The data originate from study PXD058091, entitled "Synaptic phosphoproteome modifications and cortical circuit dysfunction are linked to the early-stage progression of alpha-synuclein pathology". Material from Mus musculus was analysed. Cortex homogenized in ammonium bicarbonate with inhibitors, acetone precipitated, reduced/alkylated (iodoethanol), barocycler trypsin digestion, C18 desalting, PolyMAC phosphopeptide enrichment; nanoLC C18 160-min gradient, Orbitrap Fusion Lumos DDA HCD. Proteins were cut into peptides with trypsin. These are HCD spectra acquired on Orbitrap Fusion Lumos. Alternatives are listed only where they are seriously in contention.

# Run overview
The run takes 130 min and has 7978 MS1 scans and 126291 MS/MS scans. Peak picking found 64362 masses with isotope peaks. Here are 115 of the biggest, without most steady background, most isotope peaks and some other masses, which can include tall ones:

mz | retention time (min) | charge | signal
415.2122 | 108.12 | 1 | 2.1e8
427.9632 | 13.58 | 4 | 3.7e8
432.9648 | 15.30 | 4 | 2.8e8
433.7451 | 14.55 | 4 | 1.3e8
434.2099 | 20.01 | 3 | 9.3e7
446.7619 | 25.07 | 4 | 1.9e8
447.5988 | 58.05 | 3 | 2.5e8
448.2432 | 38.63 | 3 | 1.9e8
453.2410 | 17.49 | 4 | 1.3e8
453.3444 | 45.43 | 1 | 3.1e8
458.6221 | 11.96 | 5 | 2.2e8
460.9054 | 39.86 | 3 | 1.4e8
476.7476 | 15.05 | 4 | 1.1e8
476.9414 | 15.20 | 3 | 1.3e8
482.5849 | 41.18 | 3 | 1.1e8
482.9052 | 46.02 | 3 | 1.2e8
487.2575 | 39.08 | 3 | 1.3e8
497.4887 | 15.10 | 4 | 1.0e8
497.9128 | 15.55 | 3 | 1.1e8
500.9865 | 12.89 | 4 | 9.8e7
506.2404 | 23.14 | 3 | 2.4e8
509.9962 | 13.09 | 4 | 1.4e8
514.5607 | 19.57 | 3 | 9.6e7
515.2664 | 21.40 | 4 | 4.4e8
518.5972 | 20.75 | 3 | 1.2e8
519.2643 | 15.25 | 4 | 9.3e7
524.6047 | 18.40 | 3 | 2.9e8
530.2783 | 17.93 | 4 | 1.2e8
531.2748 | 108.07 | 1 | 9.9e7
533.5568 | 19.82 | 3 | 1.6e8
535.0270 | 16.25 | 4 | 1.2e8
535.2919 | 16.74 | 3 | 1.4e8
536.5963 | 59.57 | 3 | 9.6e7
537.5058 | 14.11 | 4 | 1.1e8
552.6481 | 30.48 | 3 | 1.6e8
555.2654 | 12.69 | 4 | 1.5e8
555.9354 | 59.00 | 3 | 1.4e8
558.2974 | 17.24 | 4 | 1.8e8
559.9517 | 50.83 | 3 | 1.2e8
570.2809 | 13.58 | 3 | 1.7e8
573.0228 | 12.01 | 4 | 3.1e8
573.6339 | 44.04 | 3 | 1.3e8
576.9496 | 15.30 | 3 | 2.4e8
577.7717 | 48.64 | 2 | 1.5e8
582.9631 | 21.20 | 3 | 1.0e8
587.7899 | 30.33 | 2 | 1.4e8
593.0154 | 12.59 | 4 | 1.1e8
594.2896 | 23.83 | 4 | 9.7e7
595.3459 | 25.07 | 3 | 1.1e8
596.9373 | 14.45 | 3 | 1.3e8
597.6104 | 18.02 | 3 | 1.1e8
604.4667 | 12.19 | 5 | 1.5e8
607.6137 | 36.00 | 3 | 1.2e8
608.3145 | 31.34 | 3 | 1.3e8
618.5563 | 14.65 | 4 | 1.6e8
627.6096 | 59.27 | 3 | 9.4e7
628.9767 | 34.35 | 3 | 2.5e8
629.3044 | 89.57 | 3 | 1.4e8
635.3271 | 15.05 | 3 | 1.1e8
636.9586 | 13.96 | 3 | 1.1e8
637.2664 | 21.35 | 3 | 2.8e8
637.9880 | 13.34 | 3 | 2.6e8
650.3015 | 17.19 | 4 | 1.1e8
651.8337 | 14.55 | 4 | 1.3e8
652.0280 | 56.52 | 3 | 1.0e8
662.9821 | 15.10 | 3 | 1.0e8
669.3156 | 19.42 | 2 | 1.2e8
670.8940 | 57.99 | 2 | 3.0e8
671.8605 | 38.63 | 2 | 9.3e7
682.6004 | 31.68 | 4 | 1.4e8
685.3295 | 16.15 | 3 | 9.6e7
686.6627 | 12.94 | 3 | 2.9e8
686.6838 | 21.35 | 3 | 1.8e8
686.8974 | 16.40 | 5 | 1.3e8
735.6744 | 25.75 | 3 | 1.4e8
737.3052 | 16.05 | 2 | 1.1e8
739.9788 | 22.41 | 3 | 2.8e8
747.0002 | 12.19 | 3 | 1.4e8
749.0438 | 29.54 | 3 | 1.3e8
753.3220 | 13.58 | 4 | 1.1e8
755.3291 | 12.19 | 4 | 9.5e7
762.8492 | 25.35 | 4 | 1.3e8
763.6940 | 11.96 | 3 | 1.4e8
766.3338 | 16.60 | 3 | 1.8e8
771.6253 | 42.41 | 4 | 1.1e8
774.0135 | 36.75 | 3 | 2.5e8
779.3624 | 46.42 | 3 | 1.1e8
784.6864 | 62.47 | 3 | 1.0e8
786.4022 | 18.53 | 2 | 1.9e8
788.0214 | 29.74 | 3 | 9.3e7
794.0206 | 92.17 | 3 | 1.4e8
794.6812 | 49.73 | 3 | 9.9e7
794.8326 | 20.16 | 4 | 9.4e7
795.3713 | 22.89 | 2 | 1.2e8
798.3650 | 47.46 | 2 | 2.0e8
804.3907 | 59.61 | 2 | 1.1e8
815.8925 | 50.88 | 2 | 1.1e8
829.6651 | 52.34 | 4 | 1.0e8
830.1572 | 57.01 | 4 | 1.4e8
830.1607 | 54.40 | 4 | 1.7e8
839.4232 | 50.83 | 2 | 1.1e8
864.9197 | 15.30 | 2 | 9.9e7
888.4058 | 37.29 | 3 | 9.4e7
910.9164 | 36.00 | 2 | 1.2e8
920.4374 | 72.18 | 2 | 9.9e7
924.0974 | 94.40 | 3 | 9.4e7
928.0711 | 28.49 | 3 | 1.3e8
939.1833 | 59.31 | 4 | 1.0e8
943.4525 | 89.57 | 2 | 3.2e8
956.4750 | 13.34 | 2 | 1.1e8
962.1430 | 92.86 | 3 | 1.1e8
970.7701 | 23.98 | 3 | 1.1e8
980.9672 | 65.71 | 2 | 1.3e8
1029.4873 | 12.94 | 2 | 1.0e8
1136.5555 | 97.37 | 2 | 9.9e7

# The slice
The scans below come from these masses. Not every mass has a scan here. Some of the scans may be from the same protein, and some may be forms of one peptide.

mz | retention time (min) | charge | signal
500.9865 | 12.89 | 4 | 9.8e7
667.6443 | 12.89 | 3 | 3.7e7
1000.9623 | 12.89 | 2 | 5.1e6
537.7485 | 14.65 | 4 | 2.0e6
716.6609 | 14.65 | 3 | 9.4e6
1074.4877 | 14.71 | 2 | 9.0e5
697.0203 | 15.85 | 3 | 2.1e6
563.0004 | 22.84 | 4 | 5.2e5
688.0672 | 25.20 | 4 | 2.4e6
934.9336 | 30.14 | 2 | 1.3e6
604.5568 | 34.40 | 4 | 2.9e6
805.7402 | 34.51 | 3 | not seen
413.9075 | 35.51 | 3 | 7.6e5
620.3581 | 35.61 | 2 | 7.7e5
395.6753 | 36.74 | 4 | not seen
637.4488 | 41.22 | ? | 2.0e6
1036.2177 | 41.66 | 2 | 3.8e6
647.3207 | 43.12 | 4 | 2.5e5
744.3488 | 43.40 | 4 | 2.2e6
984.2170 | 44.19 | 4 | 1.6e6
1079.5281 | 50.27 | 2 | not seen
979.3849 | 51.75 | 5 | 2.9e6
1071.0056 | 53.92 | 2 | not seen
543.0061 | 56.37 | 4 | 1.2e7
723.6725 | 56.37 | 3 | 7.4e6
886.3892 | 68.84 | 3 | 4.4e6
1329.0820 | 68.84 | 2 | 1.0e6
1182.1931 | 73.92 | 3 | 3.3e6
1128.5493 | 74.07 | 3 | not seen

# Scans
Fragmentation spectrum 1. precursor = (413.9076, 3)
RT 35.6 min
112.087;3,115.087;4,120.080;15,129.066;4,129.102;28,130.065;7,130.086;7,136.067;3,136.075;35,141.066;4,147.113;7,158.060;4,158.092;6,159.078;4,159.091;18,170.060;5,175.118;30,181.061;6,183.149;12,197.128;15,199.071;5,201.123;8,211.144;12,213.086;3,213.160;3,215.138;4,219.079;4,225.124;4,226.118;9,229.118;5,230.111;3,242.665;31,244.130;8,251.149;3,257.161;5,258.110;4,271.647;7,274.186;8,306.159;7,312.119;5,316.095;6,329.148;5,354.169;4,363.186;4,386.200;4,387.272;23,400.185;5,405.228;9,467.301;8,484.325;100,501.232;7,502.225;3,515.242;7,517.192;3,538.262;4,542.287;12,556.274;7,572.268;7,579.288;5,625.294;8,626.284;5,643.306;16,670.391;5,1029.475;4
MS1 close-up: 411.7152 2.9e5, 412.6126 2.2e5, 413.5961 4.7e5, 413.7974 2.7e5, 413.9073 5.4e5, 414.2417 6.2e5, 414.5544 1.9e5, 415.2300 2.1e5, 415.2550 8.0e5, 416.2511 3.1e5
Peptide matches:
#1 DKQEAAIPLVR [0.98]
From: Ras GTPase-activating protein 3 (Rasa3, Q60790)
Peak annotations:
ion	m/z
y4	484.325
y4 2+	242.665
y1	175.118
y3	387.272
b6	643.306
int(IP-CO)	183.149
int(IP)	211.144
b2-H2O	226.118
y4-NH3	467.301
y2	274.186
b6-H2O	625.294
b2	244.130
b4	501.232
b5	572.268
y1-NH3	158.092
int(QEA)	329.148
b6-NH3	626.284
int(QEAA)	400.185
y2-NH3	257.161
int(QE)	258.110
imm R-NH3	112.087
int(LV)	213.160

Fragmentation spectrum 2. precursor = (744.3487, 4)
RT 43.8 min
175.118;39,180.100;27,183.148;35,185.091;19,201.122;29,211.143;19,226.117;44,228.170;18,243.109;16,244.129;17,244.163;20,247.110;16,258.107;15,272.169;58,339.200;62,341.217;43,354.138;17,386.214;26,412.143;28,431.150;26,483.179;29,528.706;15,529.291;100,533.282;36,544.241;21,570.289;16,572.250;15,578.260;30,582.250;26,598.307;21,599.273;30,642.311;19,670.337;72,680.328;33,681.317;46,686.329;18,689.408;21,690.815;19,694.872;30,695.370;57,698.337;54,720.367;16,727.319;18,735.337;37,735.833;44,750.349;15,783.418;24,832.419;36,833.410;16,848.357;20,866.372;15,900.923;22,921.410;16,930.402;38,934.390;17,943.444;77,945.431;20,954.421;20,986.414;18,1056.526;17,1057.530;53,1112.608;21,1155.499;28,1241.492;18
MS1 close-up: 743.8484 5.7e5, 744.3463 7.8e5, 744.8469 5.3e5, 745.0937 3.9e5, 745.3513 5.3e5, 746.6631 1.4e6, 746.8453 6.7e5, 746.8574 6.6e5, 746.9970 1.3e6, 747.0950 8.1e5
Peptide matches:
#1 QENGAVVPLQAGDGEEGPAPQPHS[Phospho]PPSTK [0.85]
From: Proline-rich transmembrane protein 2 (Prrt2, E9PUL5)
Peak annotations:
ion	m/z
y5	529.291
int(PLQ)	339.200
b7	698.337
y10-H3PO4	1057.530
b7-NH3	681.317
int(GPA)	226.117
y8	930.402
y8-H3PO4	832.419
b7-H2O	680.328
y10 2+	578.260
b6	599.273
b5-NH3	483.179
b4-NH3	412.143
y10	1155.499
b6-NH3	582.250
y6-H3PO4	598.307
y16 2+	848.357
y13 2+	690.815
y21 3+	727.319
y18 2+	934.390
b3-H2O	354.138
int(NGA)	243.109
b2	258.107
Probable second peptide in the scan: DSNNLC[Carbamidomethyl]LHFNPR (2+), giving y1 175.118, y2 272.169, y3 386.214, b4 431.150, y4 533.282, y5 670.337, y6 783.418, y7 943.444, y8 1056.526

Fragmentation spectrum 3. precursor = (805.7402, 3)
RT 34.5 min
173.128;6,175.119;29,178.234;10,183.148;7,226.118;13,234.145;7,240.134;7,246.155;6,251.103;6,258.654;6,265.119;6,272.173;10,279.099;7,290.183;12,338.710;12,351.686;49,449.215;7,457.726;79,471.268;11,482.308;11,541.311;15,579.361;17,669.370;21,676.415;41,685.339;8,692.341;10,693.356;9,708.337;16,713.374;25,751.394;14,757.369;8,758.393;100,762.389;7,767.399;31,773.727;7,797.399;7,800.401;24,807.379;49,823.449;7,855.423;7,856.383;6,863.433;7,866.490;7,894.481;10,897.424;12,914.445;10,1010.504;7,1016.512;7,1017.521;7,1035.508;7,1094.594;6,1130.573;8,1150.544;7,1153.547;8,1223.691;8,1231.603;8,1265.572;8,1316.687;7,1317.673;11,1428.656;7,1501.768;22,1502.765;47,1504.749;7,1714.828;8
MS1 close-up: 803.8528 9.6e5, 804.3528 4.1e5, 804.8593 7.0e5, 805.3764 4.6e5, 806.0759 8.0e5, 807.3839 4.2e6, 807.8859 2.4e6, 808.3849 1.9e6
Peptide matches:
#1 YDLSGRPLNIKEDPDGENARR [0.90]
From: Myelin expression factor 2 (Myef2, Q8C854)
Peak annotations:
ion	m/z
y8 2+	457.726
y6 2+	351.686
y1	175.119
b13	1501.768
b13 2+	751.394
y8-NH3	897.424
y8	914.445
b6	692.341
y6-NH3	685.339
y13 2+	757.369
b9 isotope	1017.521
b2	279.099
y8-NH3 2+	449.215
b9	1016.512
y4 2+	258.654
a2	251.103

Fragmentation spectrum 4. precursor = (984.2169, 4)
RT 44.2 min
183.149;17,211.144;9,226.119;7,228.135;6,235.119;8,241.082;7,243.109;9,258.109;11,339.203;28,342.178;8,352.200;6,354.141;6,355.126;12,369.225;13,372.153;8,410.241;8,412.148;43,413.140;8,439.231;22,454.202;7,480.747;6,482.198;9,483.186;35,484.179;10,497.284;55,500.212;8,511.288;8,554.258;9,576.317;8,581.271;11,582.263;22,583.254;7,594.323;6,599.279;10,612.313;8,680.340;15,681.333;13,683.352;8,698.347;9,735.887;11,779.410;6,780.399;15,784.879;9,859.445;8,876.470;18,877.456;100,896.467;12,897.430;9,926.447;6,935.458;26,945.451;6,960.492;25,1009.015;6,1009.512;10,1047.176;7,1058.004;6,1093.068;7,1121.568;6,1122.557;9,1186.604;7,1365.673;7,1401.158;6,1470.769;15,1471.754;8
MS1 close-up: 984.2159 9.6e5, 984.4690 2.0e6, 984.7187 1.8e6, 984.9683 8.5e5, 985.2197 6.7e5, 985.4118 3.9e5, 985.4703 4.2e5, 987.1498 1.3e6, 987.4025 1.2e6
Against scan 2, the neutral mass is about 959.47 Da heavier. The peaks in common include scan 2's b2, b6 and b7. Moved by the same mass, divided by the ion's charge: that scan's y10 2+ to 1058.004 (y20 2+ here).
Peptide matches:
#1 QENGAVVPLQAGDGEEGPAPQPHS[Phospho]PPSTKTPPAN[Deamidated]GAPPR [0.90]
From: Proline-rich transmembrane protein 2 (Prrt2, E9PUL5)
Peak annotations:
ion	m/z
y9	877.456
y5	497.284
b4-NH3	412.148
b5-NH3	483.186
int(PLQ)	339.203
y10-H2O	960.492
y9 2+	439.231
int(PL-CO)	183.149
b7-H2O	680.340
y15-H2O	1470.769
y8	780.399
y3	369.225
y18-H3PO4 2+	896.467
b3-NH3	355.126
y15-H2O 2+	735.887
b6-H2O	581.271
b2	258.109
b6	599.279
y20-H3PO4 2+ isotope	1009.512
b5-H2O	482.198
b7	698.347
int(PL)	211.144
int(NGA)	243.109
y7	683.352
int(PH)	235.119
b3	372.153
b5	500.212
y7 2+	342.178
y15-NH3	1471.754
int(PPSTK)	511.288
int(PLQA)	410.241
y6	612.313
int(PQ)	226.119
y22-H3PO4 2+	1093.068
b2-NH3	241.082
y18 2+	945.451
y23-H3PO4 2+	1121.568
b3-H2O	354.141
y20 2+	1058.004
y16-H3PO4 2+	779.410
y3-NH3	352.200
y20-H3PO4 2+	1009.015
int(GAV)	228.135
y10-H2O 2+	480.747

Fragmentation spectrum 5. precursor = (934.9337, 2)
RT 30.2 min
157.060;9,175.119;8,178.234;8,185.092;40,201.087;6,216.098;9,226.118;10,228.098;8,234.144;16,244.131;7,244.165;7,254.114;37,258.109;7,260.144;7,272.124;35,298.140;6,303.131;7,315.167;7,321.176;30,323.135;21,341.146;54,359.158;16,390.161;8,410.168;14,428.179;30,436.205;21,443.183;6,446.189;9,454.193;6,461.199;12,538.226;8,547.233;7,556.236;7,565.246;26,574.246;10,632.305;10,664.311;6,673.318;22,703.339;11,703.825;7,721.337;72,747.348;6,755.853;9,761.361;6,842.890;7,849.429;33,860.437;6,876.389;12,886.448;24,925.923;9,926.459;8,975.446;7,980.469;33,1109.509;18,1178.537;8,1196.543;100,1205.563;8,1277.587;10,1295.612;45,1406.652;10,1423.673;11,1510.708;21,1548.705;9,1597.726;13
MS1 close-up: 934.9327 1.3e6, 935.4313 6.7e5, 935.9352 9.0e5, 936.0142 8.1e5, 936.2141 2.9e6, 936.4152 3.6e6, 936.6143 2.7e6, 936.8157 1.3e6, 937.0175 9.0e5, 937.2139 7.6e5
Peptide matches:
#1 [Acetyl]-AASSSQVSEMKGVEDSSK [0.99]
From: Proline-rich transmembrane protein 2 (Prrt2, E9PUL5)
Peak annotations:
ion	m/z
y11	1196.543
y7	721.337
b4-H2O	341.146
y12	1295.612
b2	185.092
b3-H2O	254.114
b3	272.124
y8	849.429
y9	980.469
b5-H2O	428.179
y3	321.176
y5	565.246
b7	673.318
y14	1510.708
y4	436.205
y10	1109.509
b4	359.158
y2	234.144
y15	1597.726
y13	1423.673
b6	574.246
y12-H2O	1277.587
y13-NH3	1406.652
b5	446.189
parent-H2O 2+	925.923
int(SQ)	216.098
b15	1548.705
y14 2+	755.853
b12	1205.563
int(SSSQ)	390.161
y11-H2O	1178.537
a3	244.131
b6-H2O	556.236
int(SSQ)	303.131
int(SQV)	315.167
y5-H2O	547.233
int(MK)	260.144
y16 2+	842.890
y13-NH3 2+	703.825
y6	664.311
y14-NH3 2+	747.348

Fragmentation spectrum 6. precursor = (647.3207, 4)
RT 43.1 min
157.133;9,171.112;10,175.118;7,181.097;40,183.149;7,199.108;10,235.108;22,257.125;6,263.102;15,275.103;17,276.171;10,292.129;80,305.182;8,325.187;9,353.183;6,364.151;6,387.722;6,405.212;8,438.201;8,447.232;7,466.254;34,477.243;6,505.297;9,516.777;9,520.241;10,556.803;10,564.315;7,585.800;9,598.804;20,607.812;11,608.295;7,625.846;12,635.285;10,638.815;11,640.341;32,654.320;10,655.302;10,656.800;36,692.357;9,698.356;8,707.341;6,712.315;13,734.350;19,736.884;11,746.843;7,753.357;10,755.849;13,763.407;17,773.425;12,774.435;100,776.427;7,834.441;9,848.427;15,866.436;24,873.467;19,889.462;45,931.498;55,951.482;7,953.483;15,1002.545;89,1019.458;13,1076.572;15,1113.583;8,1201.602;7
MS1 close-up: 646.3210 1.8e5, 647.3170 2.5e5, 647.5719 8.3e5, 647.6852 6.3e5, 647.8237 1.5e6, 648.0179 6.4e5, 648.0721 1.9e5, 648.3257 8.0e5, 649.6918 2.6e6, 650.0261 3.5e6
Peptide matches:
#1 ALEQSHSLPLPTPSSTS[Phospho]PTKGNTR [0.45]
#2 ALEQSHSLPLPTPSS[Phospho]TSPTKGNTR [0.20]
#3 ALEQSHSLPLPTPSST[Phospho]SPTKGNTR [0.15]
#4 ALEQSHSLPLPTPS[Phospho]STSPTKGNTR [0.10]
The doubt is over which residue is modified.
From: Guanine nucleotide exchange factor DBS (Mcf2l, E9PXE2)
Peak annotations for the first candidate:
ion	m/z
y12 2+	656.800
b8	866.436
y15-H3PO4 2+	763.407
b8-H2O	848.427
b10	1076.572
y14 2+	755.849
y7	773.425
y12-H3PO4 2+	607.812
b7	753.357
a2	157.133
y12 3+	438.201
y4	447.232
y1	175.118
y14-H2O 2+	746.843
Probable second peptide in the scan: YQLDPTASISAK (2+), giving b2 292.129, y3 305.182, b3 405.212, y5 505.297, b4 520.241, y8 774.435, y9 889.462, y10 1002.545

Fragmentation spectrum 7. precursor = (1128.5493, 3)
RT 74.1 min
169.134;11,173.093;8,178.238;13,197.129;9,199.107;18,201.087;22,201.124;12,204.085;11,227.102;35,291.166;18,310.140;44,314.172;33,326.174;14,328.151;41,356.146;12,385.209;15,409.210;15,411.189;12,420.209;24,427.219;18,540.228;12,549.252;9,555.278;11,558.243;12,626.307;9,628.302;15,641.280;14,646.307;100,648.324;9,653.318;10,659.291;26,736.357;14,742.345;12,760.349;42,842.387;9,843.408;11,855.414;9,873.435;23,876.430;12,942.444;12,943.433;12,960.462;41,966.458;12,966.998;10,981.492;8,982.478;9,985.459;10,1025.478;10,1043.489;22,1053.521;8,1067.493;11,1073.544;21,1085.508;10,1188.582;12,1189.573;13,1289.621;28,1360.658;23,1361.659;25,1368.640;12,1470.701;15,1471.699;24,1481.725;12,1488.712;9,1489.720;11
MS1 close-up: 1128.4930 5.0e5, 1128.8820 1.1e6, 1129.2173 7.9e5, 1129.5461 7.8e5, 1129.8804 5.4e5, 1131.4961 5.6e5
Peptide matches:
#1 AELAPETTETPVETPETVQATDLSLNPEEGSK [0.99]
From: Proline-rich transmembrane protein 2 (Prrt2, E9PUL5)
Peak annotations:
ion	m/z
y6	646.307
int(PET-H2O)	310.140
y7	760.349
int(PET)	328.151
y9	960.462
int(PE)	227.102
b3	314.172
y12	1289.621
int(PETTET)	659.291
y13 isotope	1361.659
y14-NH3	1471.699
y4	420.209
y13	1360.658
y8	873.435
b10	1043.489
b2	201.087
y10	1073.544
int(TP)	199.107
y3	291.166
int(ETPV)	427.219
b4	385.209
y14-H2O	1470.701
y14-NH3 2+	736.357
int(PVE)	326.174
y7-H2O	742.345
int(PETTE)	558.243
y11	1188.582
y9-NH3	943.433
int(PEE)	356.146
int(TV)	201.124
b9	942.444
b13	1368.640
int(PETVQ)	555.278
y14 isotope	1489.720
int(PV-CO)	169.134
int(PVETPE)	653.318
b10-H2O	1025.478
y8-H2O	855.414
int(PV)	197.129
y5	549.252
y14	1488.712
a2	173.093

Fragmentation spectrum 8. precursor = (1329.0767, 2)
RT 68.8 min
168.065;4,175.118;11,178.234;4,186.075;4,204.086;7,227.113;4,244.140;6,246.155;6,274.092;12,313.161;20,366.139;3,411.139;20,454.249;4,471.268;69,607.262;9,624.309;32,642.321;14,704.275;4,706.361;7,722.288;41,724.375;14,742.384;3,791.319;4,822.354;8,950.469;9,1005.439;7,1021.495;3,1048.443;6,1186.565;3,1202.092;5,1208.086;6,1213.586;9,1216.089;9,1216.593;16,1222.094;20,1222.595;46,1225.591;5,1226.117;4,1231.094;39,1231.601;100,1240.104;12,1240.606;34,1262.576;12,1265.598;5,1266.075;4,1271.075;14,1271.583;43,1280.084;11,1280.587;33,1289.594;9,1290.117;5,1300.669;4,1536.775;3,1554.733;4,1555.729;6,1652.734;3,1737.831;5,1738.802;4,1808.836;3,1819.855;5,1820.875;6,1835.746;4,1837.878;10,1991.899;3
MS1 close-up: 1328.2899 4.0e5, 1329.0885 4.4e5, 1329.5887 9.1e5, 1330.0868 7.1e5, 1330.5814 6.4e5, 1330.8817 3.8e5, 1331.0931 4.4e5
Peptide matches:
#1 SRS[Phospho]PVDSPVPASMFAPEPSS[Phospho]PGAAR [0.85]
From: GTP-binding protein 1 (Gtpbp1, O08582)
Peak annotations:
ion	m/z
y5	471.268
b6	722.288
parent-H3PO4 2+ isotope	1280.587
b6-H3PO4	624.309
b3-H3PO4	313.161
b3	411.139
y8-H3PO4	724.375
parent-H3PO4 2+	1280.084
y1	175.118
y19-H3PO4	1837.878
y10-H3PO4	950.469
b5	607.262
y8	822.354
b9	1005.439
y2	246.155
y10	1048.443
b2	244.140
y16-H3PO4 isotope	1555.729
b17-H3PO4	1737.831
b7-H2O	791.319
y16-H3PO4	1554.733
b2-NH3	227.113
b6-H2O	704.275
y11-H3PO4	1021.495
y16	1652.734

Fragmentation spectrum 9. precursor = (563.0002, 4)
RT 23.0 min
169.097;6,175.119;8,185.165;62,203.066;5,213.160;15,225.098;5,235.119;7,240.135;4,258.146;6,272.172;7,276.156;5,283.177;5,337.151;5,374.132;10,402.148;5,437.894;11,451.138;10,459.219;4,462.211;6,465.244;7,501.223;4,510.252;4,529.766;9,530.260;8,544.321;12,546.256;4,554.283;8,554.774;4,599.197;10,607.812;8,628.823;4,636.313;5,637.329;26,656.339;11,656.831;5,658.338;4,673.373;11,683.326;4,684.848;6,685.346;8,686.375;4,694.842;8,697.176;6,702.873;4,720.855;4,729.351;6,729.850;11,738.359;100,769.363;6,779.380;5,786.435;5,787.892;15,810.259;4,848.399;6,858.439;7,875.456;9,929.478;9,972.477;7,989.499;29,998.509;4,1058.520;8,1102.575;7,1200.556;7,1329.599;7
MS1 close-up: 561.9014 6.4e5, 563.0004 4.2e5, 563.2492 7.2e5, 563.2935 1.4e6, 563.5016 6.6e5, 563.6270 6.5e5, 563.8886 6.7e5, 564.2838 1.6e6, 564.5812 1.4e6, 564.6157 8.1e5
Peptide matches:
#1 HPS[Phospho]S[Phospho]QLAGPGVEGGEGTQKPR [0.99]
From: Proline-rich transmembrane protein 2 (Prrt2, E9PUL5)
Peak annotations:
ion	m/z
y13 2+	656.339
y13 3+	437.894
b5-H3PO4	599.197
y18-H3PO4 2+	875.456
y9	929.478
y10 2+	529.766
y14 2+ isotope	685.346
y12 2+	607.812
y10	1058.520
y1	175.119
b2	235.119
y2	272.172
y9 2+	465.244
y14 2+	684.848
b5	697.176
b6	810.259

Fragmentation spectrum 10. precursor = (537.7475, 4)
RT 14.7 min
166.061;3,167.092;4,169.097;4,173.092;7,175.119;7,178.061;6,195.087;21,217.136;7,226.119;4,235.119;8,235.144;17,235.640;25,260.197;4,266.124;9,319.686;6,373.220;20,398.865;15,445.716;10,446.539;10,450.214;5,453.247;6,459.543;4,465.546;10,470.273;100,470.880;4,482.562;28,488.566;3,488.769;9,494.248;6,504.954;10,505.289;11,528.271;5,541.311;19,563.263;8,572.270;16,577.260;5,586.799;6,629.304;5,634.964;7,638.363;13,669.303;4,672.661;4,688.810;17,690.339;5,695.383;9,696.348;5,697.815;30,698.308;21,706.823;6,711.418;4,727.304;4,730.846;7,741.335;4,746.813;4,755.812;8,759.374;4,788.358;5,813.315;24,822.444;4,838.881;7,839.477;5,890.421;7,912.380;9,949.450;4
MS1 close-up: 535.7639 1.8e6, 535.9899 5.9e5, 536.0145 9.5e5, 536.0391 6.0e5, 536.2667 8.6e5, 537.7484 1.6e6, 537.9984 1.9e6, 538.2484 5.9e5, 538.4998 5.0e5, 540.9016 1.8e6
Peptide matches:
#1 GHAGGQRPEPSS[Phospho]PDGPAPPTR [0.75]
#2 GHAGGQRPEPS[Phospho]SPDGPAPPTR [0.20]
The doubt is over which residue is modified.
From: GTP-binding protein REM 2 (Rem2, Q8VEL9)
Peak annotations for the first candidate:
ion	m/z
y4	470.273
y4 2+	235.640
b2	195.087
y3	373.220
y5	541.311
b12-H3PO4 2+	572.270
y6	638.363
b9 2+	445.716
b3	266.124
y7	695.383
b15 2+	755.812
b9	890.421
y1	175.119
b10 2+	494.248
y4-NH3	453.247
y6 2+	319.686
b15-H3PO4 2+	706.823
a2	167.092
b14 2+	727.304
b15-H2O 2+	746.813
int(PA)	169.097
int(GPA)	226.119

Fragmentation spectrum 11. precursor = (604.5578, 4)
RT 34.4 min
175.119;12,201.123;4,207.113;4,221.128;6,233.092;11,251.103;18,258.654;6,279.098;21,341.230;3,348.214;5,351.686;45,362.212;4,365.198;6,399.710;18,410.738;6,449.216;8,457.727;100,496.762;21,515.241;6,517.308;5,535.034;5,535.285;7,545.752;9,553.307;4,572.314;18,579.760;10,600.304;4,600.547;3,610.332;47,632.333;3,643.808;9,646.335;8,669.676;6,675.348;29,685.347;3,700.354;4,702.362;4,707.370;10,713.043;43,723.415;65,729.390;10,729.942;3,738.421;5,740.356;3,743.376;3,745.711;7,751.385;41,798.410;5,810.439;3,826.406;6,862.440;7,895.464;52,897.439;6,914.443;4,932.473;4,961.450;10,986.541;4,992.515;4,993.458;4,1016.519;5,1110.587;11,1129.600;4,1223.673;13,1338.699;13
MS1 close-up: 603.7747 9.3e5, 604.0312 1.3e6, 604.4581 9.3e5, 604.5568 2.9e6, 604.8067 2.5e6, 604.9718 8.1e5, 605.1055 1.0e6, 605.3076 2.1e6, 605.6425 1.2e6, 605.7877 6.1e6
Same neutral mass as scan 3, in a different charge state and at about the same time. The peaks in common include that scan's b2, b9, b13 2+, y1, y4 2+, y6 2+, y8 and y8 2+.
Peptide matches:
#1 YDLSGRPLNIKEDPDGENARR [0.99]
From: Myelin expression factor 2 (Myef2, Q8C854)
Peak annotations:
ion	m/z
y8 2+	457.727
y6 2+	351.686
y19 3+	713.043
b13 2+	751.385
y18 3+	675.348
b2	279.098
a2	251.103
y1	175.119
y10 2+	579.760
y11 2+	643.808
y8-NH3 2+	449.216
y17 3+	646.335
y19 4+ isotope	535.285
y15 2+	862.440
y9 2+	515.241
y4 2+	258.654
b9	1016.519
y19 4+	535.034
int(LS)	201.123
y12 2+	700.354
y6	702.362
b10	1129.600
y8	914.443
parent-NH3 4+	600.304

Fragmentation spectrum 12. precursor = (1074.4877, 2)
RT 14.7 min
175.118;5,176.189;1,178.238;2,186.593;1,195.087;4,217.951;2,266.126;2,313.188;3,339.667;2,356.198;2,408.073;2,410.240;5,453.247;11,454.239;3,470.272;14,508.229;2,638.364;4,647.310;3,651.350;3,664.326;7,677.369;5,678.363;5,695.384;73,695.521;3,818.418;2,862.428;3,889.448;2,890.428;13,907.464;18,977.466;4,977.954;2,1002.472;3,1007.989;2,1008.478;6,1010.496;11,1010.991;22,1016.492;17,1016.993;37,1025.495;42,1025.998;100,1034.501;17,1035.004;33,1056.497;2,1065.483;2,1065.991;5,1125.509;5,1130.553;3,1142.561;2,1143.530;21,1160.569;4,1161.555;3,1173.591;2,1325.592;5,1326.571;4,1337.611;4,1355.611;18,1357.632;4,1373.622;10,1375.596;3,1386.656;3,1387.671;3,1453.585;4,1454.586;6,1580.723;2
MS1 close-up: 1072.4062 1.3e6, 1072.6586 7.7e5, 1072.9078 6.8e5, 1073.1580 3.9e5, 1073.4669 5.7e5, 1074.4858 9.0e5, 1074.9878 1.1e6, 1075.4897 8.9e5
Peptide matches:
#1 GHAGGQRPEPSS[Phospho]PDGPAPPTR [0.85]
#2 GHAGGQRPEPS[Phospho]SPDGPAPPTR [0.15]
The doubt is over which residue is modified.
From: GTP-binding protein REM 2 (Rem2, Q8VEL9)
Peak annotations for the first candidate:
ion	m/z
parent-H3PO4 2+ isotope	1025.998
y7	695.384
parent-H3PO4 2+	1025.495
b12-H3PO4	1143.530
y9	907.464
b14-H3PO4	1355.611
y4	470.272
b9	890.428
y4-NH3	453.247
b7	664.326
b14 isotope	1454.586
y1	175.118
y7-NH3	678.363
parent-NH3 2+	1065.991
y7-H2O	677.369
y6	638.364
y12-H3PO4	1160.569
b2	195.087
b14	1453.585
b7-NH3	647.310
y14-H3PO4 isotope	1387.671
a9	862.428
y14-H3PO4	1386.656
parent-H2O 2+	1065.483
b11-H2O	1056.497
b17-H3PO4	1580.723
b3	266.126
b6	508.229
y3-NH3	356.198
y9-H2O	889.448

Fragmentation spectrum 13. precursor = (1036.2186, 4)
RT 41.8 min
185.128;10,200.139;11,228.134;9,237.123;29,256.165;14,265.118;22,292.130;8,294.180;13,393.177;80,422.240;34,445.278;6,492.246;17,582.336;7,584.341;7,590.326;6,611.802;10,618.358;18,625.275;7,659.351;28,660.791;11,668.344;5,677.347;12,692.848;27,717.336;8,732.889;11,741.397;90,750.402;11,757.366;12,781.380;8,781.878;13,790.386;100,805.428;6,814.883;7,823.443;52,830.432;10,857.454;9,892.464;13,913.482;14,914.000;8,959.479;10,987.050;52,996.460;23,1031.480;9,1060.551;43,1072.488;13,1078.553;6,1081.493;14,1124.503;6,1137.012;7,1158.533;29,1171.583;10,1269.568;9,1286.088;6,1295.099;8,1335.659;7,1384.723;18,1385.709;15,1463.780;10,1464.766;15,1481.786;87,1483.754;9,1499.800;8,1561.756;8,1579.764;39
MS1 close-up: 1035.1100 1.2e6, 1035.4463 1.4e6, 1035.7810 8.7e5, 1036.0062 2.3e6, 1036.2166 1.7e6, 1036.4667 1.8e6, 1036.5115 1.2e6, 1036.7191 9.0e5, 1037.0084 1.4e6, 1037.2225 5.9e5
Peptide matches:
#1 LAAAQGQTSQGPTQDGGALETS[Phospho]PHEDEPRGDEPDVASVSR selected as M+1 [0.75]
#2 LAAAQGQTSQGPTQDGGALET[Phospho]SPHEDEPRGDEPDVASVSR selected as M+1 [0.15]
The doubt is over which residue is modified.
From: Elongation factor-like GTPase 1 (Efl1, Q8C0D5)
Peak annotations for the first candidate:
ion	m/z
b8	741.397
y13 2+	692.848
y18 2+	996.460
y6	618.358
b3	256.165
y20-H3PO4 2+	1081.493
y14 2+	757.366
y9	959.479
y8	830.432
b2	185.128
parent-H2O 4+	1031.480
y25-H3PO4 2+	1295.099
y15 2+	814.883

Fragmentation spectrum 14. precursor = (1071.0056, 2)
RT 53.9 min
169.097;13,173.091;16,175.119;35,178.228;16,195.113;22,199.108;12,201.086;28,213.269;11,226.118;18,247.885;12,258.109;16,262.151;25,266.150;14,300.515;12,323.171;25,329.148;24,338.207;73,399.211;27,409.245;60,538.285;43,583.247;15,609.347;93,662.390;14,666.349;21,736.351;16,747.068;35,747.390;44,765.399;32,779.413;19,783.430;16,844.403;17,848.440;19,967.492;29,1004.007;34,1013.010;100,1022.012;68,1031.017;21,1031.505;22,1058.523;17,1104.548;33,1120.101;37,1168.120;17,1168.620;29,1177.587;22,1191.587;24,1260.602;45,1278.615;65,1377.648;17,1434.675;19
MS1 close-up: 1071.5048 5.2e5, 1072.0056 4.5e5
Peptide matches:
#1 [Gln->pyro-Glu]-QLLAEQVSSHTTSS[Phospho]PLHSR [0.70]
#2 [Gln->pyro-Glu]-QLLAEQVSSHTT[Phospho]SSPLHSR [0.15]
#3 [Gln->pyro-Glu]-QLLAEQVSSHTTS[Phospho]SPLHSR [0.05]
The doubt is over which residue is modified.
From: Syntaxin-16 (Stx16, Q8BVI5)
Peak annotations for the first candidate:
ion	m/z
y5	609.347
b3	338.207
parent-H3PO4 2+	1022.012
b12	1278.615
b4	409.245
b12-H2O	1260.602
b7-H2O	747.390
b5	538.285
y1	175.119
y10-H3PO4	1104.548
y9-H3PO4	967.492
int(AE)	201.086
y3	399.211
y2	262.151
int(AEQ)	329.148
y11-H3PO4	1191.587
b11	1177.587
b6	666.349
b14-H3PO4	1434.675
b10-H2O	1058.523
int(AE-CO)	173.091
int(EQ)	258.109

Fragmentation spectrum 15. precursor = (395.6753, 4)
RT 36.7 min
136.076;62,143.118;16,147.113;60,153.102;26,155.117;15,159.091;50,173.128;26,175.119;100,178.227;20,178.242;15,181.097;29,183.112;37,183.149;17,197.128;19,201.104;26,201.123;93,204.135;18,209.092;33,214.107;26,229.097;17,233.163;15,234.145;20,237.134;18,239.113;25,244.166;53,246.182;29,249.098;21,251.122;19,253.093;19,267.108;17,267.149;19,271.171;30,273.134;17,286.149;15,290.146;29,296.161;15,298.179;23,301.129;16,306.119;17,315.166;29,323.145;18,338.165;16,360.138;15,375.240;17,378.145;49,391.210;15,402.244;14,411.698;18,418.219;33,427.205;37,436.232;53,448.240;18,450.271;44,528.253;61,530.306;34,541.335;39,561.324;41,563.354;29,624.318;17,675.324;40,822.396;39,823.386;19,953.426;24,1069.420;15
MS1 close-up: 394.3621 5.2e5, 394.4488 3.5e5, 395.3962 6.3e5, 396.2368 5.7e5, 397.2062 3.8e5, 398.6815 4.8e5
Peptide matches:
#1 NDYHPMFFTHDR [0.99]
From: Engulfment and cell motility protein 2 (Elmo2, Q8BHL5)
Peak annotations:
ion	m/z
y1	175.119
imm Y	136.076
y4	528.253
y5	675.324
y6	822.396
y3	427.205
y2	290.146
y3 2+	214.107
y7	953.426
y6 2+	411.698
y5 2+	338.165

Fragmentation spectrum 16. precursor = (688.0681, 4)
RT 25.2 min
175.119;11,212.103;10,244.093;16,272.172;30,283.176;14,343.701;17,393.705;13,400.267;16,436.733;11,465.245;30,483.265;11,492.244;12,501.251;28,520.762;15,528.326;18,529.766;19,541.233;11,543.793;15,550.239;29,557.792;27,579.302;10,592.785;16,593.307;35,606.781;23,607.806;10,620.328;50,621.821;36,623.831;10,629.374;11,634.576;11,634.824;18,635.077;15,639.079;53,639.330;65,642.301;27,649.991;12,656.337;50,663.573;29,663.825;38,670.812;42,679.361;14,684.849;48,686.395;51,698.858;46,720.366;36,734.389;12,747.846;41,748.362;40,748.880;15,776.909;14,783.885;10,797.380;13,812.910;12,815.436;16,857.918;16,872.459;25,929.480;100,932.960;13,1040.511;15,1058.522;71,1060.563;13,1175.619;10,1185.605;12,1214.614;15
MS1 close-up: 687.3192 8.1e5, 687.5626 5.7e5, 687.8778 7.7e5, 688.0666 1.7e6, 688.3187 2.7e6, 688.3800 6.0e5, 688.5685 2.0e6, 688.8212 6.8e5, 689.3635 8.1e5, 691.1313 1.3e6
Peptide matches:
#1 GS[Phospho]LSRHPS[Phospho]SQLAGPGVEGGEGTQKPR [0.30]
#2 GSLS[Phospho]RHPS[Phospho]SQLAGPGVEGGEGTQKPR [0.25]
#3 GS[Phospho]LSRHPSS[Phospho]QLAGPGVEGGEGTQKPR [0.20]
#4 GSLS[Phospho]RHPSS[Phospho]QLAGPGVEGGEGTQKPR [0.20]
The doubt is over which residue is modified.
From: Proline-rich transmembrane protein 2 (Prrt2, E9PUL5)
Peak annotations for the first candidate:
ion	m/z
y9	929.480
y10	1058.522
y6	686.395
y13 2+	656.337
b6-H3PO4	620.328
y14 2+	684.849
b13-H3PO4 2+	670.812
b15-H3PO4 2+	747.846
parent-H3PO4 4+ isotope	663.825
y15 2+	720.366
y2	272.172
y9 2+	465.245
parent-H3PO4 4+	663.573
b10-H3PO4 2+	550.239
b12-H3PO4 2+	642.301
y8	872.459
b11-H3PO4 2+	606.781
y10 2+	529.766
y4	528.326
y6 2+	343.701
y7	815.436
int(EGG)	244.093
y3	400.267
y10-H2O	1040.511
y10-H2O 2+	520.762
y12	1214.614
y16 2+	776.909
b16-H3PO4 2+	797.380
b5-H3PO4	483.265
y1	175.119
y8 2+	436.733
y5	629.374
y11 2+	579.302
y12 2+	607.806
int(GPG)	212.103

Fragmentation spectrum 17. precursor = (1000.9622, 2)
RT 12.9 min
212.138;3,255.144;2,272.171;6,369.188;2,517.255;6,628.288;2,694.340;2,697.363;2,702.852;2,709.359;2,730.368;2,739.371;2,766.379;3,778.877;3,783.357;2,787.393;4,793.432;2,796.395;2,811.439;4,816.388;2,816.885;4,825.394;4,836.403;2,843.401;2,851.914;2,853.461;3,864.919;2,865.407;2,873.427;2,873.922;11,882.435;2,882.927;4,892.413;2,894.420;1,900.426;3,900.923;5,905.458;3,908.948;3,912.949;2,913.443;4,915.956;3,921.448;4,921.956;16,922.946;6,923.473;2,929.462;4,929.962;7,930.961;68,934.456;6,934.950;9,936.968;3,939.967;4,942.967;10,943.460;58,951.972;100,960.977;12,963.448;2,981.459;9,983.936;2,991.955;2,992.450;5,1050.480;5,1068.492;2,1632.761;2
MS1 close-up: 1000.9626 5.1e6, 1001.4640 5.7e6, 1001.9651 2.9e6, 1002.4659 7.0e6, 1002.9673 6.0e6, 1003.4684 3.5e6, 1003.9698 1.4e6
Peptide matches:
#1 ISENPRRS[Phospho]PTHEMNPR [0.95]
From: Opalin (Opalin, Q7M750)
Peak annotations:
ion	m/z
parent-H3PO4 2+	951.972
y8	981.459
y4	517.255
y2	272.171
y9-H3PO4	1050.480
parent-NH3 2+	992.450
b14-H3PO4 2+ isotope	816.885
y13-H3PO4 2+	787.393
b7	853.461
y12-H3PO4 2+	730.368
b6	697.363
b14-H3PO4 2+	816.388
y6	783.357
parent-H2O 2+	991.955
y8-H2O	963.448
y3-NH3	369.188
b15-H3PO4 2+	864.919
y14-H3PO4 2+	851.914
y5-H2O	628.288
y2-NH3	255.144

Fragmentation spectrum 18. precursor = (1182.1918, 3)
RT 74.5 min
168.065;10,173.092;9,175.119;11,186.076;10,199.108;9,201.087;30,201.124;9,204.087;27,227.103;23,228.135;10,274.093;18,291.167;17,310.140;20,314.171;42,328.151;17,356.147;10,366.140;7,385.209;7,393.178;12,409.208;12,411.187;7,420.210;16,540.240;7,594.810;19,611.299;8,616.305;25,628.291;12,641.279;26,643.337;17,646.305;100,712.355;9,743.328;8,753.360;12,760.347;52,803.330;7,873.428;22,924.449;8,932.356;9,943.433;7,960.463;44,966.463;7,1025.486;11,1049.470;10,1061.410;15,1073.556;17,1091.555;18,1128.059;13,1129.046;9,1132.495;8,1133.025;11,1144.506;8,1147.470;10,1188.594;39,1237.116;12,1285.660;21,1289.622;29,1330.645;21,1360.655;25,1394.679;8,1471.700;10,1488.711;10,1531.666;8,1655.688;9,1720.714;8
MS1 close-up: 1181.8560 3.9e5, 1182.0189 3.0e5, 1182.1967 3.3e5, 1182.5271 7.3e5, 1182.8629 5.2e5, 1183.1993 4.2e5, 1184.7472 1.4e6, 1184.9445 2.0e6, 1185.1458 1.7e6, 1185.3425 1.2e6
Peptide matches:
#1 AELAPETTET[Phospho]PVET[Phospho]PETVQATDLSLNPEEGSK selected as M+1 [0.65]
#2 AELAPETT[Phospho]ETPVET[Phospho]PETVQATDLSLNPEEGSK selected as M+1 [0.15]
#3 AELAPETTET[Phospho]PVETPET[Phospho]VQATDLSLNPEEGSK selected as M+1 [0.05]
#4 AELAPETTETPVET[Phospho]PET[Phospho]VQATDLSLNPEEGSK selected as M+1 [0.05]
The doubt is over which residue is modified.
From: Proline-rich transmembrane protein 2 (Prrt2, E9PUL5)
Peak annotations for the first candidate:
ion	m/z
y6	646.305
y7	760.347
y9	960.463
b3	314.171
y11	1188.594
b2	201.087
y12	1289.622
y13	1360.655
int(PE)	227.103
y8	873.428
int(PET-H2O)	310.140
y3	291.167
y10	1073.556
int(PET)	328.151
y4	420.210
y6-H2O	628.291
b10-H3PO4	1025.486
y14-NH3	1471.700
int(PEE)	356.147
y14	1488.711
int(VQ)	228.135
a2	173.092
int(TV)	201.124
int(PE-CO)	199.108
b7	712.355
b9-H2O	924.449
y27 2+	1531.666
b6	611.299
y7-NH3	743.328
y9-NH3	943.433
b4	385.209

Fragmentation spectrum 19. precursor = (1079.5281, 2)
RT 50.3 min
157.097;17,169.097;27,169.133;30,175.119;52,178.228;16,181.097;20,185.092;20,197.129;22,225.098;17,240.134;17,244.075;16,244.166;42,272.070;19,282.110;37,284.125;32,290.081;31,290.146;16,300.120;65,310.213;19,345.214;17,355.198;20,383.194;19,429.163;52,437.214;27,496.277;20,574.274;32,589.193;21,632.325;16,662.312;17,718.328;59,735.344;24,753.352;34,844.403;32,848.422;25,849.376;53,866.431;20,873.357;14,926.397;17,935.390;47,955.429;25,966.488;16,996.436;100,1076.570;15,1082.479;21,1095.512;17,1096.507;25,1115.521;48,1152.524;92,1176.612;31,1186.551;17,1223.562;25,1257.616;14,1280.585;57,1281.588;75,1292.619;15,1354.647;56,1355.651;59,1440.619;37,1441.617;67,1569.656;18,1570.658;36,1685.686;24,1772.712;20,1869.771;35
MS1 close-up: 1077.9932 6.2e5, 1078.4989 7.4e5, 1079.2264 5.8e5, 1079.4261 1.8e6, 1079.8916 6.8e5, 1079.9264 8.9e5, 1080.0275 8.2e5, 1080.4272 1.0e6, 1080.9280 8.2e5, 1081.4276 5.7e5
Peptide matches:
#1 ALEQSHSLPLPTPSSTS[Phospho]PTK [0.30]
#2 ALEQSHSLPLPTPSS[Phospho]TSPTK [0.10]
#3 ALEQSHSLPLPTPSST[Phospho]SPTK [0.05]
#4 ALEQSHSLPLPTPS[Phospho]STSPTK [0.05]
The doubt is over which residue is modified.
From: Guanine nucleotide exchange factor DBS (Mcf2l, E9PXE2), if the peptide is right
Peak annotations for the first candidate:
ion	m/z
b7	753.352
b8-H2O	848.422
b7-H2O	735.344
y10	1082.479
b8	866.431
y3	345.214
b10	1076.570
y12	1292.619
Probable second peptide in the scan: EC[Carbamidomethyl]PSDEC[Carbamidomethyl]GAGVFMGSHFDR (2+), giving y1 175.119, b2 290.081, y2 290.146, y3 437.214, y4 574.274, b5 589.193, y6 718.328, y8 996.436, y10 1152.524, y11 1223.562, y12 1280.585, y13 1440.619, y14 1569.656

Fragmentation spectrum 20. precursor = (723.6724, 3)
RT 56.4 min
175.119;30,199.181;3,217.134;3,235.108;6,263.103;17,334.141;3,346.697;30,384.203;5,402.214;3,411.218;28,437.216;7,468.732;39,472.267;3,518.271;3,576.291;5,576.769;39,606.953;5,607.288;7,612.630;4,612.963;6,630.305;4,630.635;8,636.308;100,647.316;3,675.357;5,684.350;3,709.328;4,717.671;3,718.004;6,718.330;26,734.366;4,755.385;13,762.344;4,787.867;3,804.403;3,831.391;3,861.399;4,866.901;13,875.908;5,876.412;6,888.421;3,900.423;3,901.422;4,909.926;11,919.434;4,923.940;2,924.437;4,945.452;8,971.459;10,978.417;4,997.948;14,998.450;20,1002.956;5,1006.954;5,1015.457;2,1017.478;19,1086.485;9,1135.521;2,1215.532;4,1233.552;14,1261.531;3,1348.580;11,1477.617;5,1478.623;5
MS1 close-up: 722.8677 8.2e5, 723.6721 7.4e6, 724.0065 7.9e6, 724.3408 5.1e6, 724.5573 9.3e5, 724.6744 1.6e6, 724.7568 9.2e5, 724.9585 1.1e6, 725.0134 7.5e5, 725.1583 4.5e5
Peptide matches:
#1 FDAPFRPADTDDEVRFDR [0.99]
From: Metabotropic glutamate receptor 2 (Grm2, Q14BI2)
Peak annotations:
ion	m/z
y16 3+	636.308
y7 2+	468.732
y9 2+	576.769
y5 2+	346.697
y1	175.119
y6 2+	411.218
y12 2+	718.330
b17 2+ isotope	998.450
b9	1017.478
b2	263.103
b11	1233.552
b17 2+	997.948
b15 2+	866.901
y15-NH3 2+	909.926
b12	1348.580
y16-NH3 2+	945.452
y3	437.216
y15 3+ isotope	612.963
parent-NH3 3+	718.004
a2	235.108
y4-NH3	576.291
b13 isotope	1478.623
y17-NH3 2+	1002.956
b13	1477.617
y5-NH3	675.357
y12-H2O 2+	709.328
y14-NH3 2+	861.399
b11-H2O	1215.532
y15 3+	612.630
y7-NH3	919.434
b6	734.366
int(APFR)	472.267
b3	334.141
y6-NH3	804.403
y6-H2O 2+	402.214
parent-H2O 3+	717.671
int(VRFD)	518.271
int(PFRPAD)	684.350
y13-NH3 2+	787.867

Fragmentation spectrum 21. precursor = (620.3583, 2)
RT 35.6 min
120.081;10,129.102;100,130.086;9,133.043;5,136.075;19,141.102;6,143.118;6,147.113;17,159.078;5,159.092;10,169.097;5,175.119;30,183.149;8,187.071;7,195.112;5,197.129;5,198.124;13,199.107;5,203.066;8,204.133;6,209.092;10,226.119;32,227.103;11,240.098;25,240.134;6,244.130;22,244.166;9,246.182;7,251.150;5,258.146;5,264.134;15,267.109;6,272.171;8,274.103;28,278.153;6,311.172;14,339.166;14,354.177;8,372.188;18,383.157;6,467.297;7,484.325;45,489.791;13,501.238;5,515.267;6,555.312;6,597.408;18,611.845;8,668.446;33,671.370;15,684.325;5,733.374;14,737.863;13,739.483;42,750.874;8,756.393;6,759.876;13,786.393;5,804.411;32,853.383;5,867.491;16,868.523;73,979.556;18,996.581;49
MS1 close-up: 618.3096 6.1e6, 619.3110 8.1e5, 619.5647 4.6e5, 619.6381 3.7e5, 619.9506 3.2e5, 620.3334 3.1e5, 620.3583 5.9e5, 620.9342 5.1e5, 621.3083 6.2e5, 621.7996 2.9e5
Same neutral mass as scan 1, at another charge and at about the same time. Recurring here: scan 1's b2, b4, y1 and y4.
Peptide matches:
#1 DKQEAAIPLVR [0.99]
From: Ras GTPase-activating protein 3 (Rasa3, Q60790)
Peak annotations:
ion	m/z
y8	868.523
y9	996.581
y4	484.325
y7	739.483
y6	668.446
b2-H2O	226.119
y1	175.119
b2	244.130
y9-NH3	979.556
y5	597.408
b3	372.188
y9-H2O 2+	489.791
b2-NH3	227.103
b3-H2O	354.177
parent-NH3 2+	611.845
y4-NH3	467.297
b7	756.393
b4	501.238

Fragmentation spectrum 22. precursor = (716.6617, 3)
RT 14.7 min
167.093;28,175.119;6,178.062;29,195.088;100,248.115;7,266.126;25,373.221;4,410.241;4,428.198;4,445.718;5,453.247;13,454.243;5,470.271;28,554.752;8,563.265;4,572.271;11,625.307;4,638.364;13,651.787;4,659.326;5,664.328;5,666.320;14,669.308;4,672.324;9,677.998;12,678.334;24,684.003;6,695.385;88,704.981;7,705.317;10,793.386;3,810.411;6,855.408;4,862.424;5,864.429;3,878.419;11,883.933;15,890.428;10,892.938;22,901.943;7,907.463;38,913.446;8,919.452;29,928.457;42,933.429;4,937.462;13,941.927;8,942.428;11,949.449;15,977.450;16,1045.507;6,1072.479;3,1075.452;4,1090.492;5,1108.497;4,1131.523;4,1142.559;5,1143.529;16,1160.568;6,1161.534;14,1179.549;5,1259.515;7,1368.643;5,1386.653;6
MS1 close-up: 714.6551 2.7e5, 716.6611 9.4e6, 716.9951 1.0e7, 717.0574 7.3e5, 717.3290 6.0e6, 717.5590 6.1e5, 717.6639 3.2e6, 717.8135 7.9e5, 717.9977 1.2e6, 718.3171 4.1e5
The same neutral mass as scan 12, at another charge and at about the same time. Shared peaks include scan 12's b3, b7, b9, y1, y4, y6, y7 and y9.
Peptide matches:
#1 GHAGGQRPEPSS[Phospho]PDGPAPPTR [0.75]
#2 GHAGGQRPEPS[Phospho]SPDGPAPPTR [0.20]
The doubt is over which residue is modified.
From: GTP-binding protein REM 2 (Rem2, Q8VEL9)
Peak annotations for the first candidate:
ion	m/z
b2	195.088
y7	695.385
y19-H3PO4 2+	928.457
y9	907.463
y4	470.271
a2	167.093
b3	266.126
y18-H3PO4 2+	892.938
y19 2+	977.450
b12-H3PO4	1143.529
y4-NH3	453.247
y6	638.364
b12-H3PO4 2+	572.271
y18 2+ isotope	942.428
b9	890.428
y18 2+	941.927
b3-H2O	248.115
parent-H3PO4 3+	684.003
y14-H3PO4	1386.653
y8	810.411
y1	175.119
y12-H3PO4	1160.568
b9 2+	445.718
b7	664.328
a9	862.424
y3	373.221
y8-NH3	793.386
y17-H3PO4 2+	864.429

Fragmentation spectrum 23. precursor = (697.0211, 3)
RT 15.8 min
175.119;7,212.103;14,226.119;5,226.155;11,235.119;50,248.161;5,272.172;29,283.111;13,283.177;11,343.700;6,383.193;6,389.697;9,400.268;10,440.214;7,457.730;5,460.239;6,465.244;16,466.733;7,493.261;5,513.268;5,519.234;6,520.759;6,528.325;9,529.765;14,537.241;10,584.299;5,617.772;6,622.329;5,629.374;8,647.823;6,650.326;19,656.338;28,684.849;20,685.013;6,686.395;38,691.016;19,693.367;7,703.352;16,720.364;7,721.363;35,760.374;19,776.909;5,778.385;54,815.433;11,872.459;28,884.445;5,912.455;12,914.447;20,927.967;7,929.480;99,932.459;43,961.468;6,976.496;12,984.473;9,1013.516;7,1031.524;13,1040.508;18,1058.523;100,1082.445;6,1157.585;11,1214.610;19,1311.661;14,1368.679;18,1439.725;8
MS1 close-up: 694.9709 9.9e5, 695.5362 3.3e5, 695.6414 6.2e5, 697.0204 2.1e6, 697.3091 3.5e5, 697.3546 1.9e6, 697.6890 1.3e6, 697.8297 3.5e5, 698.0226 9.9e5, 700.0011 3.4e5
Relative to scan 9, this peptide measures about 159.93 Da lighter. The peaks in common include scan 9's y1, y2, y9, y9 2+, y10, y10 2+, y13 2+ and y14 2+. Moved by the same mass: that scan's b5 to 537.241, b6 to 650.326.
Peptide matches:
#1 HPSSQLAGPGVEGGEGTQKPR [0.99]
From: Proline-rich transmembrane protein 2 (Prrt2, E9PUL5)
Peak annotations:
ion	m/z
y10	1058.523
y9	929.480
b8	778.385
b2	235.119
b10	932.459
y6	686.395
b7	721.363
y2	272.172
y13 2+	656.338
y8	872.459
b10-H2O	914.447
y14 2+	684.849
b6	650.326
y12	1214.610
parent-H2O 3+	691.016
b8-H2O	760.374
y10-H2O	1040.508
y14	1368.679
y9 2+	465.244
b7-H2O	703.352
y13	1311.661
int(GPG)	212.103
y10 2+	529.765
b11	1031.524
y20 2+	976.496
y9-NH3	912.455
int(KP)	226.155
y7	815.433
y11	1157.585
b5	537.241
y3	400.268
b8 2+	389.697
y4	528.325
y15	1439.725
y5	629.374
b10 2+	466.733
y15 2+	720.364
b11-H2O	1013.516
int(PGVEG)	440.214
y19 2+	927.967
y1	175.119
a7	693.367
int(PGVE)	383.193
y10-H2O 2+	520.759
y6 2+	343.700
y13-NH3 2+	647.823
b5-H2O	519.234
a6	622.329
int(AGP)	226.119
y16 2+	776.909
int(PSSQL)	513.268
y18 2+	884.445
b10-H2O 2+	457.730

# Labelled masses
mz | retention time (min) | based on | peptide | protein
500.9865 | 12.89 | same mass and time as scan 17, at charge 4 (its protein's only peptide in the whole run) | ISENPRRS[Phospho]PTHEMNPR | Opalin (rests on one peptide)
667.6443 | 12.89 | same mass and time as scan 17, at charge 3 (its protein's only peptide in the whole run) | ISENPRRS[Phospho]PTHEMNPR | Opalin (rests on one peptide)
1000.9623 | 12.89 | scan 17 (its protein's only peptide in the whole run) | ISENPRRS[Phospho]PTHEMNPR | Opalin (rests on one peptide)
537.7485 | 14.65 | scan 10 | GHAGGQRPEPSS[Phospho]PDGPAPPTR (site uncertain) | Rem2
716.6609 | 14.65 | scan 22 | GHAGGQRPEPSS[Phospho]PDGPAPPTR (site uncertain) | Rem2
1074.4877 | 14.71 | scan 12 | GHAGGQRPEPSS[Phospho]PDGPAPPTR (site uncertain) | Rem2
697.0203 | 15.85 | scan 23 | HPSSQLAGPGVEGGEGTQKPR | Prrt2
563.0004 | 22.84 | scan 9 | HPS[Phospho]S[Phospho]QLAGPGVEGGEGTQKPR | Prrt2
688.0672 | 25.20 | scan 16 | GS[Phospho]LSRHPS[Phospho]SQLAGPGVEGGEGTQKPR (site uncertain) | Prrt2
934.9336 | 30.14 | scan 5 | [Acetyl]-AASSSQVSEMKGVEDSSK | Prrt2
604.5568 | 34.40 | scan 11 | YDLSGRPLNIKEDPDGENARR | Myef2
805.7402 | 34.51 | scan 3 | YDLSGRPLNIKEDPDGENARR | Myef2
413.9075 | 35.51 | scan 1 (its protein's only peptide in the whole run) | DKQEAAIPLVR | Rasa3 (rests on one peptide)
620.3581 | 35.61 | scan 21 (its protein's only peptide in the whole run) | DKQEAAIPLVR | Rasa3 (rests on one peptide)
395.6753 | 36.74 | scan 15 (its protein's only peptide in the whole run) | NDYHPMFFTHDR | Elmo2 (rests on one peptide)
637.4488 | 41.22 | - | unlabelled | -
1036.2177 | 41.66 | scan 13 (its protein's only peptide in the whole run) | LAAAQGQTSQGPTQDGGALETS[Phospho]PHEDEPRGDEPDVASVSR selected as M+1 (site uncertain) | Efl1 (rests on one peptide)
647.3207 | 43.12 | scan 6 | ALEQSHSLPLPTPSSTS[Phospho]PTKGNTR (site uncertain) | Mcf2l
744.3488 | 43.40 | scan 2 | QENGAVVPLQAGDGEEGPAPQPHS[Phospho]PPSTK | Prrt2
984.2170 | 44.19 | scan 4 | QENGAVVPLQAGDGEEGPAPQPHS[Phospho]PPSTKTPPAN[Deamidated]GAPPR | Prrt2
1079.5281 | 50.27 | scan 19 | ALEQSHSLPLPTPSSTS[Phospho]PTK (only a guess) | Mcf2l, if the peptide is right
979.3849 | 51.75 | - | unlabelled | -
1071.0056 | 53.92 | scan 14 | [Gln->pyro-Glu]-QLLAEQVSSHTTSS[Phospho]PLHSR (site uncertain) | Stx16
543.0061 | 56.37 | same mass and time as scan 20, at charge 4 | FDAPFRPADTDDEVRFDR | Grm2
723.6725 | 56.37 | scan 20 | FDAPFRPADTDDEVRFDR | Grm2
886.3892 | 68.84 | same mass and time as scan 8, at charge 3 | SRS[Phospho]PVDSPVPASMFAPEPSS[Phospho]PGAAR | Gtpbp1
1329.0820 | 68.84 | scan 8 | SRS[Phospho]PVDSPVPASMFAPEPSS[Phospho]PGAAR | Gtpbp1
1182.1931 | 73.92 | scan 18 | AELAPETTET[Phospho]PVET[Phospho]PETVQATDLSLNPEEGSK selected as M+1 (site uncertain) | Prrt2
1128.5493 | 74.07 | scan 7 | AELAPETTETPVETPETVQATDLSLNPEEGSK | Prrt2

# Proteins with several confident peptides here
- Scans 2, 4, 5, 7, 9, 16, 18 and 23: 6 peptides of Proline-rich transmembrane protein 2 (Prrt2, E9PUL5). These scans cover residues 2-19, 65-96, 185-223 and 247-272 of its 346 residues.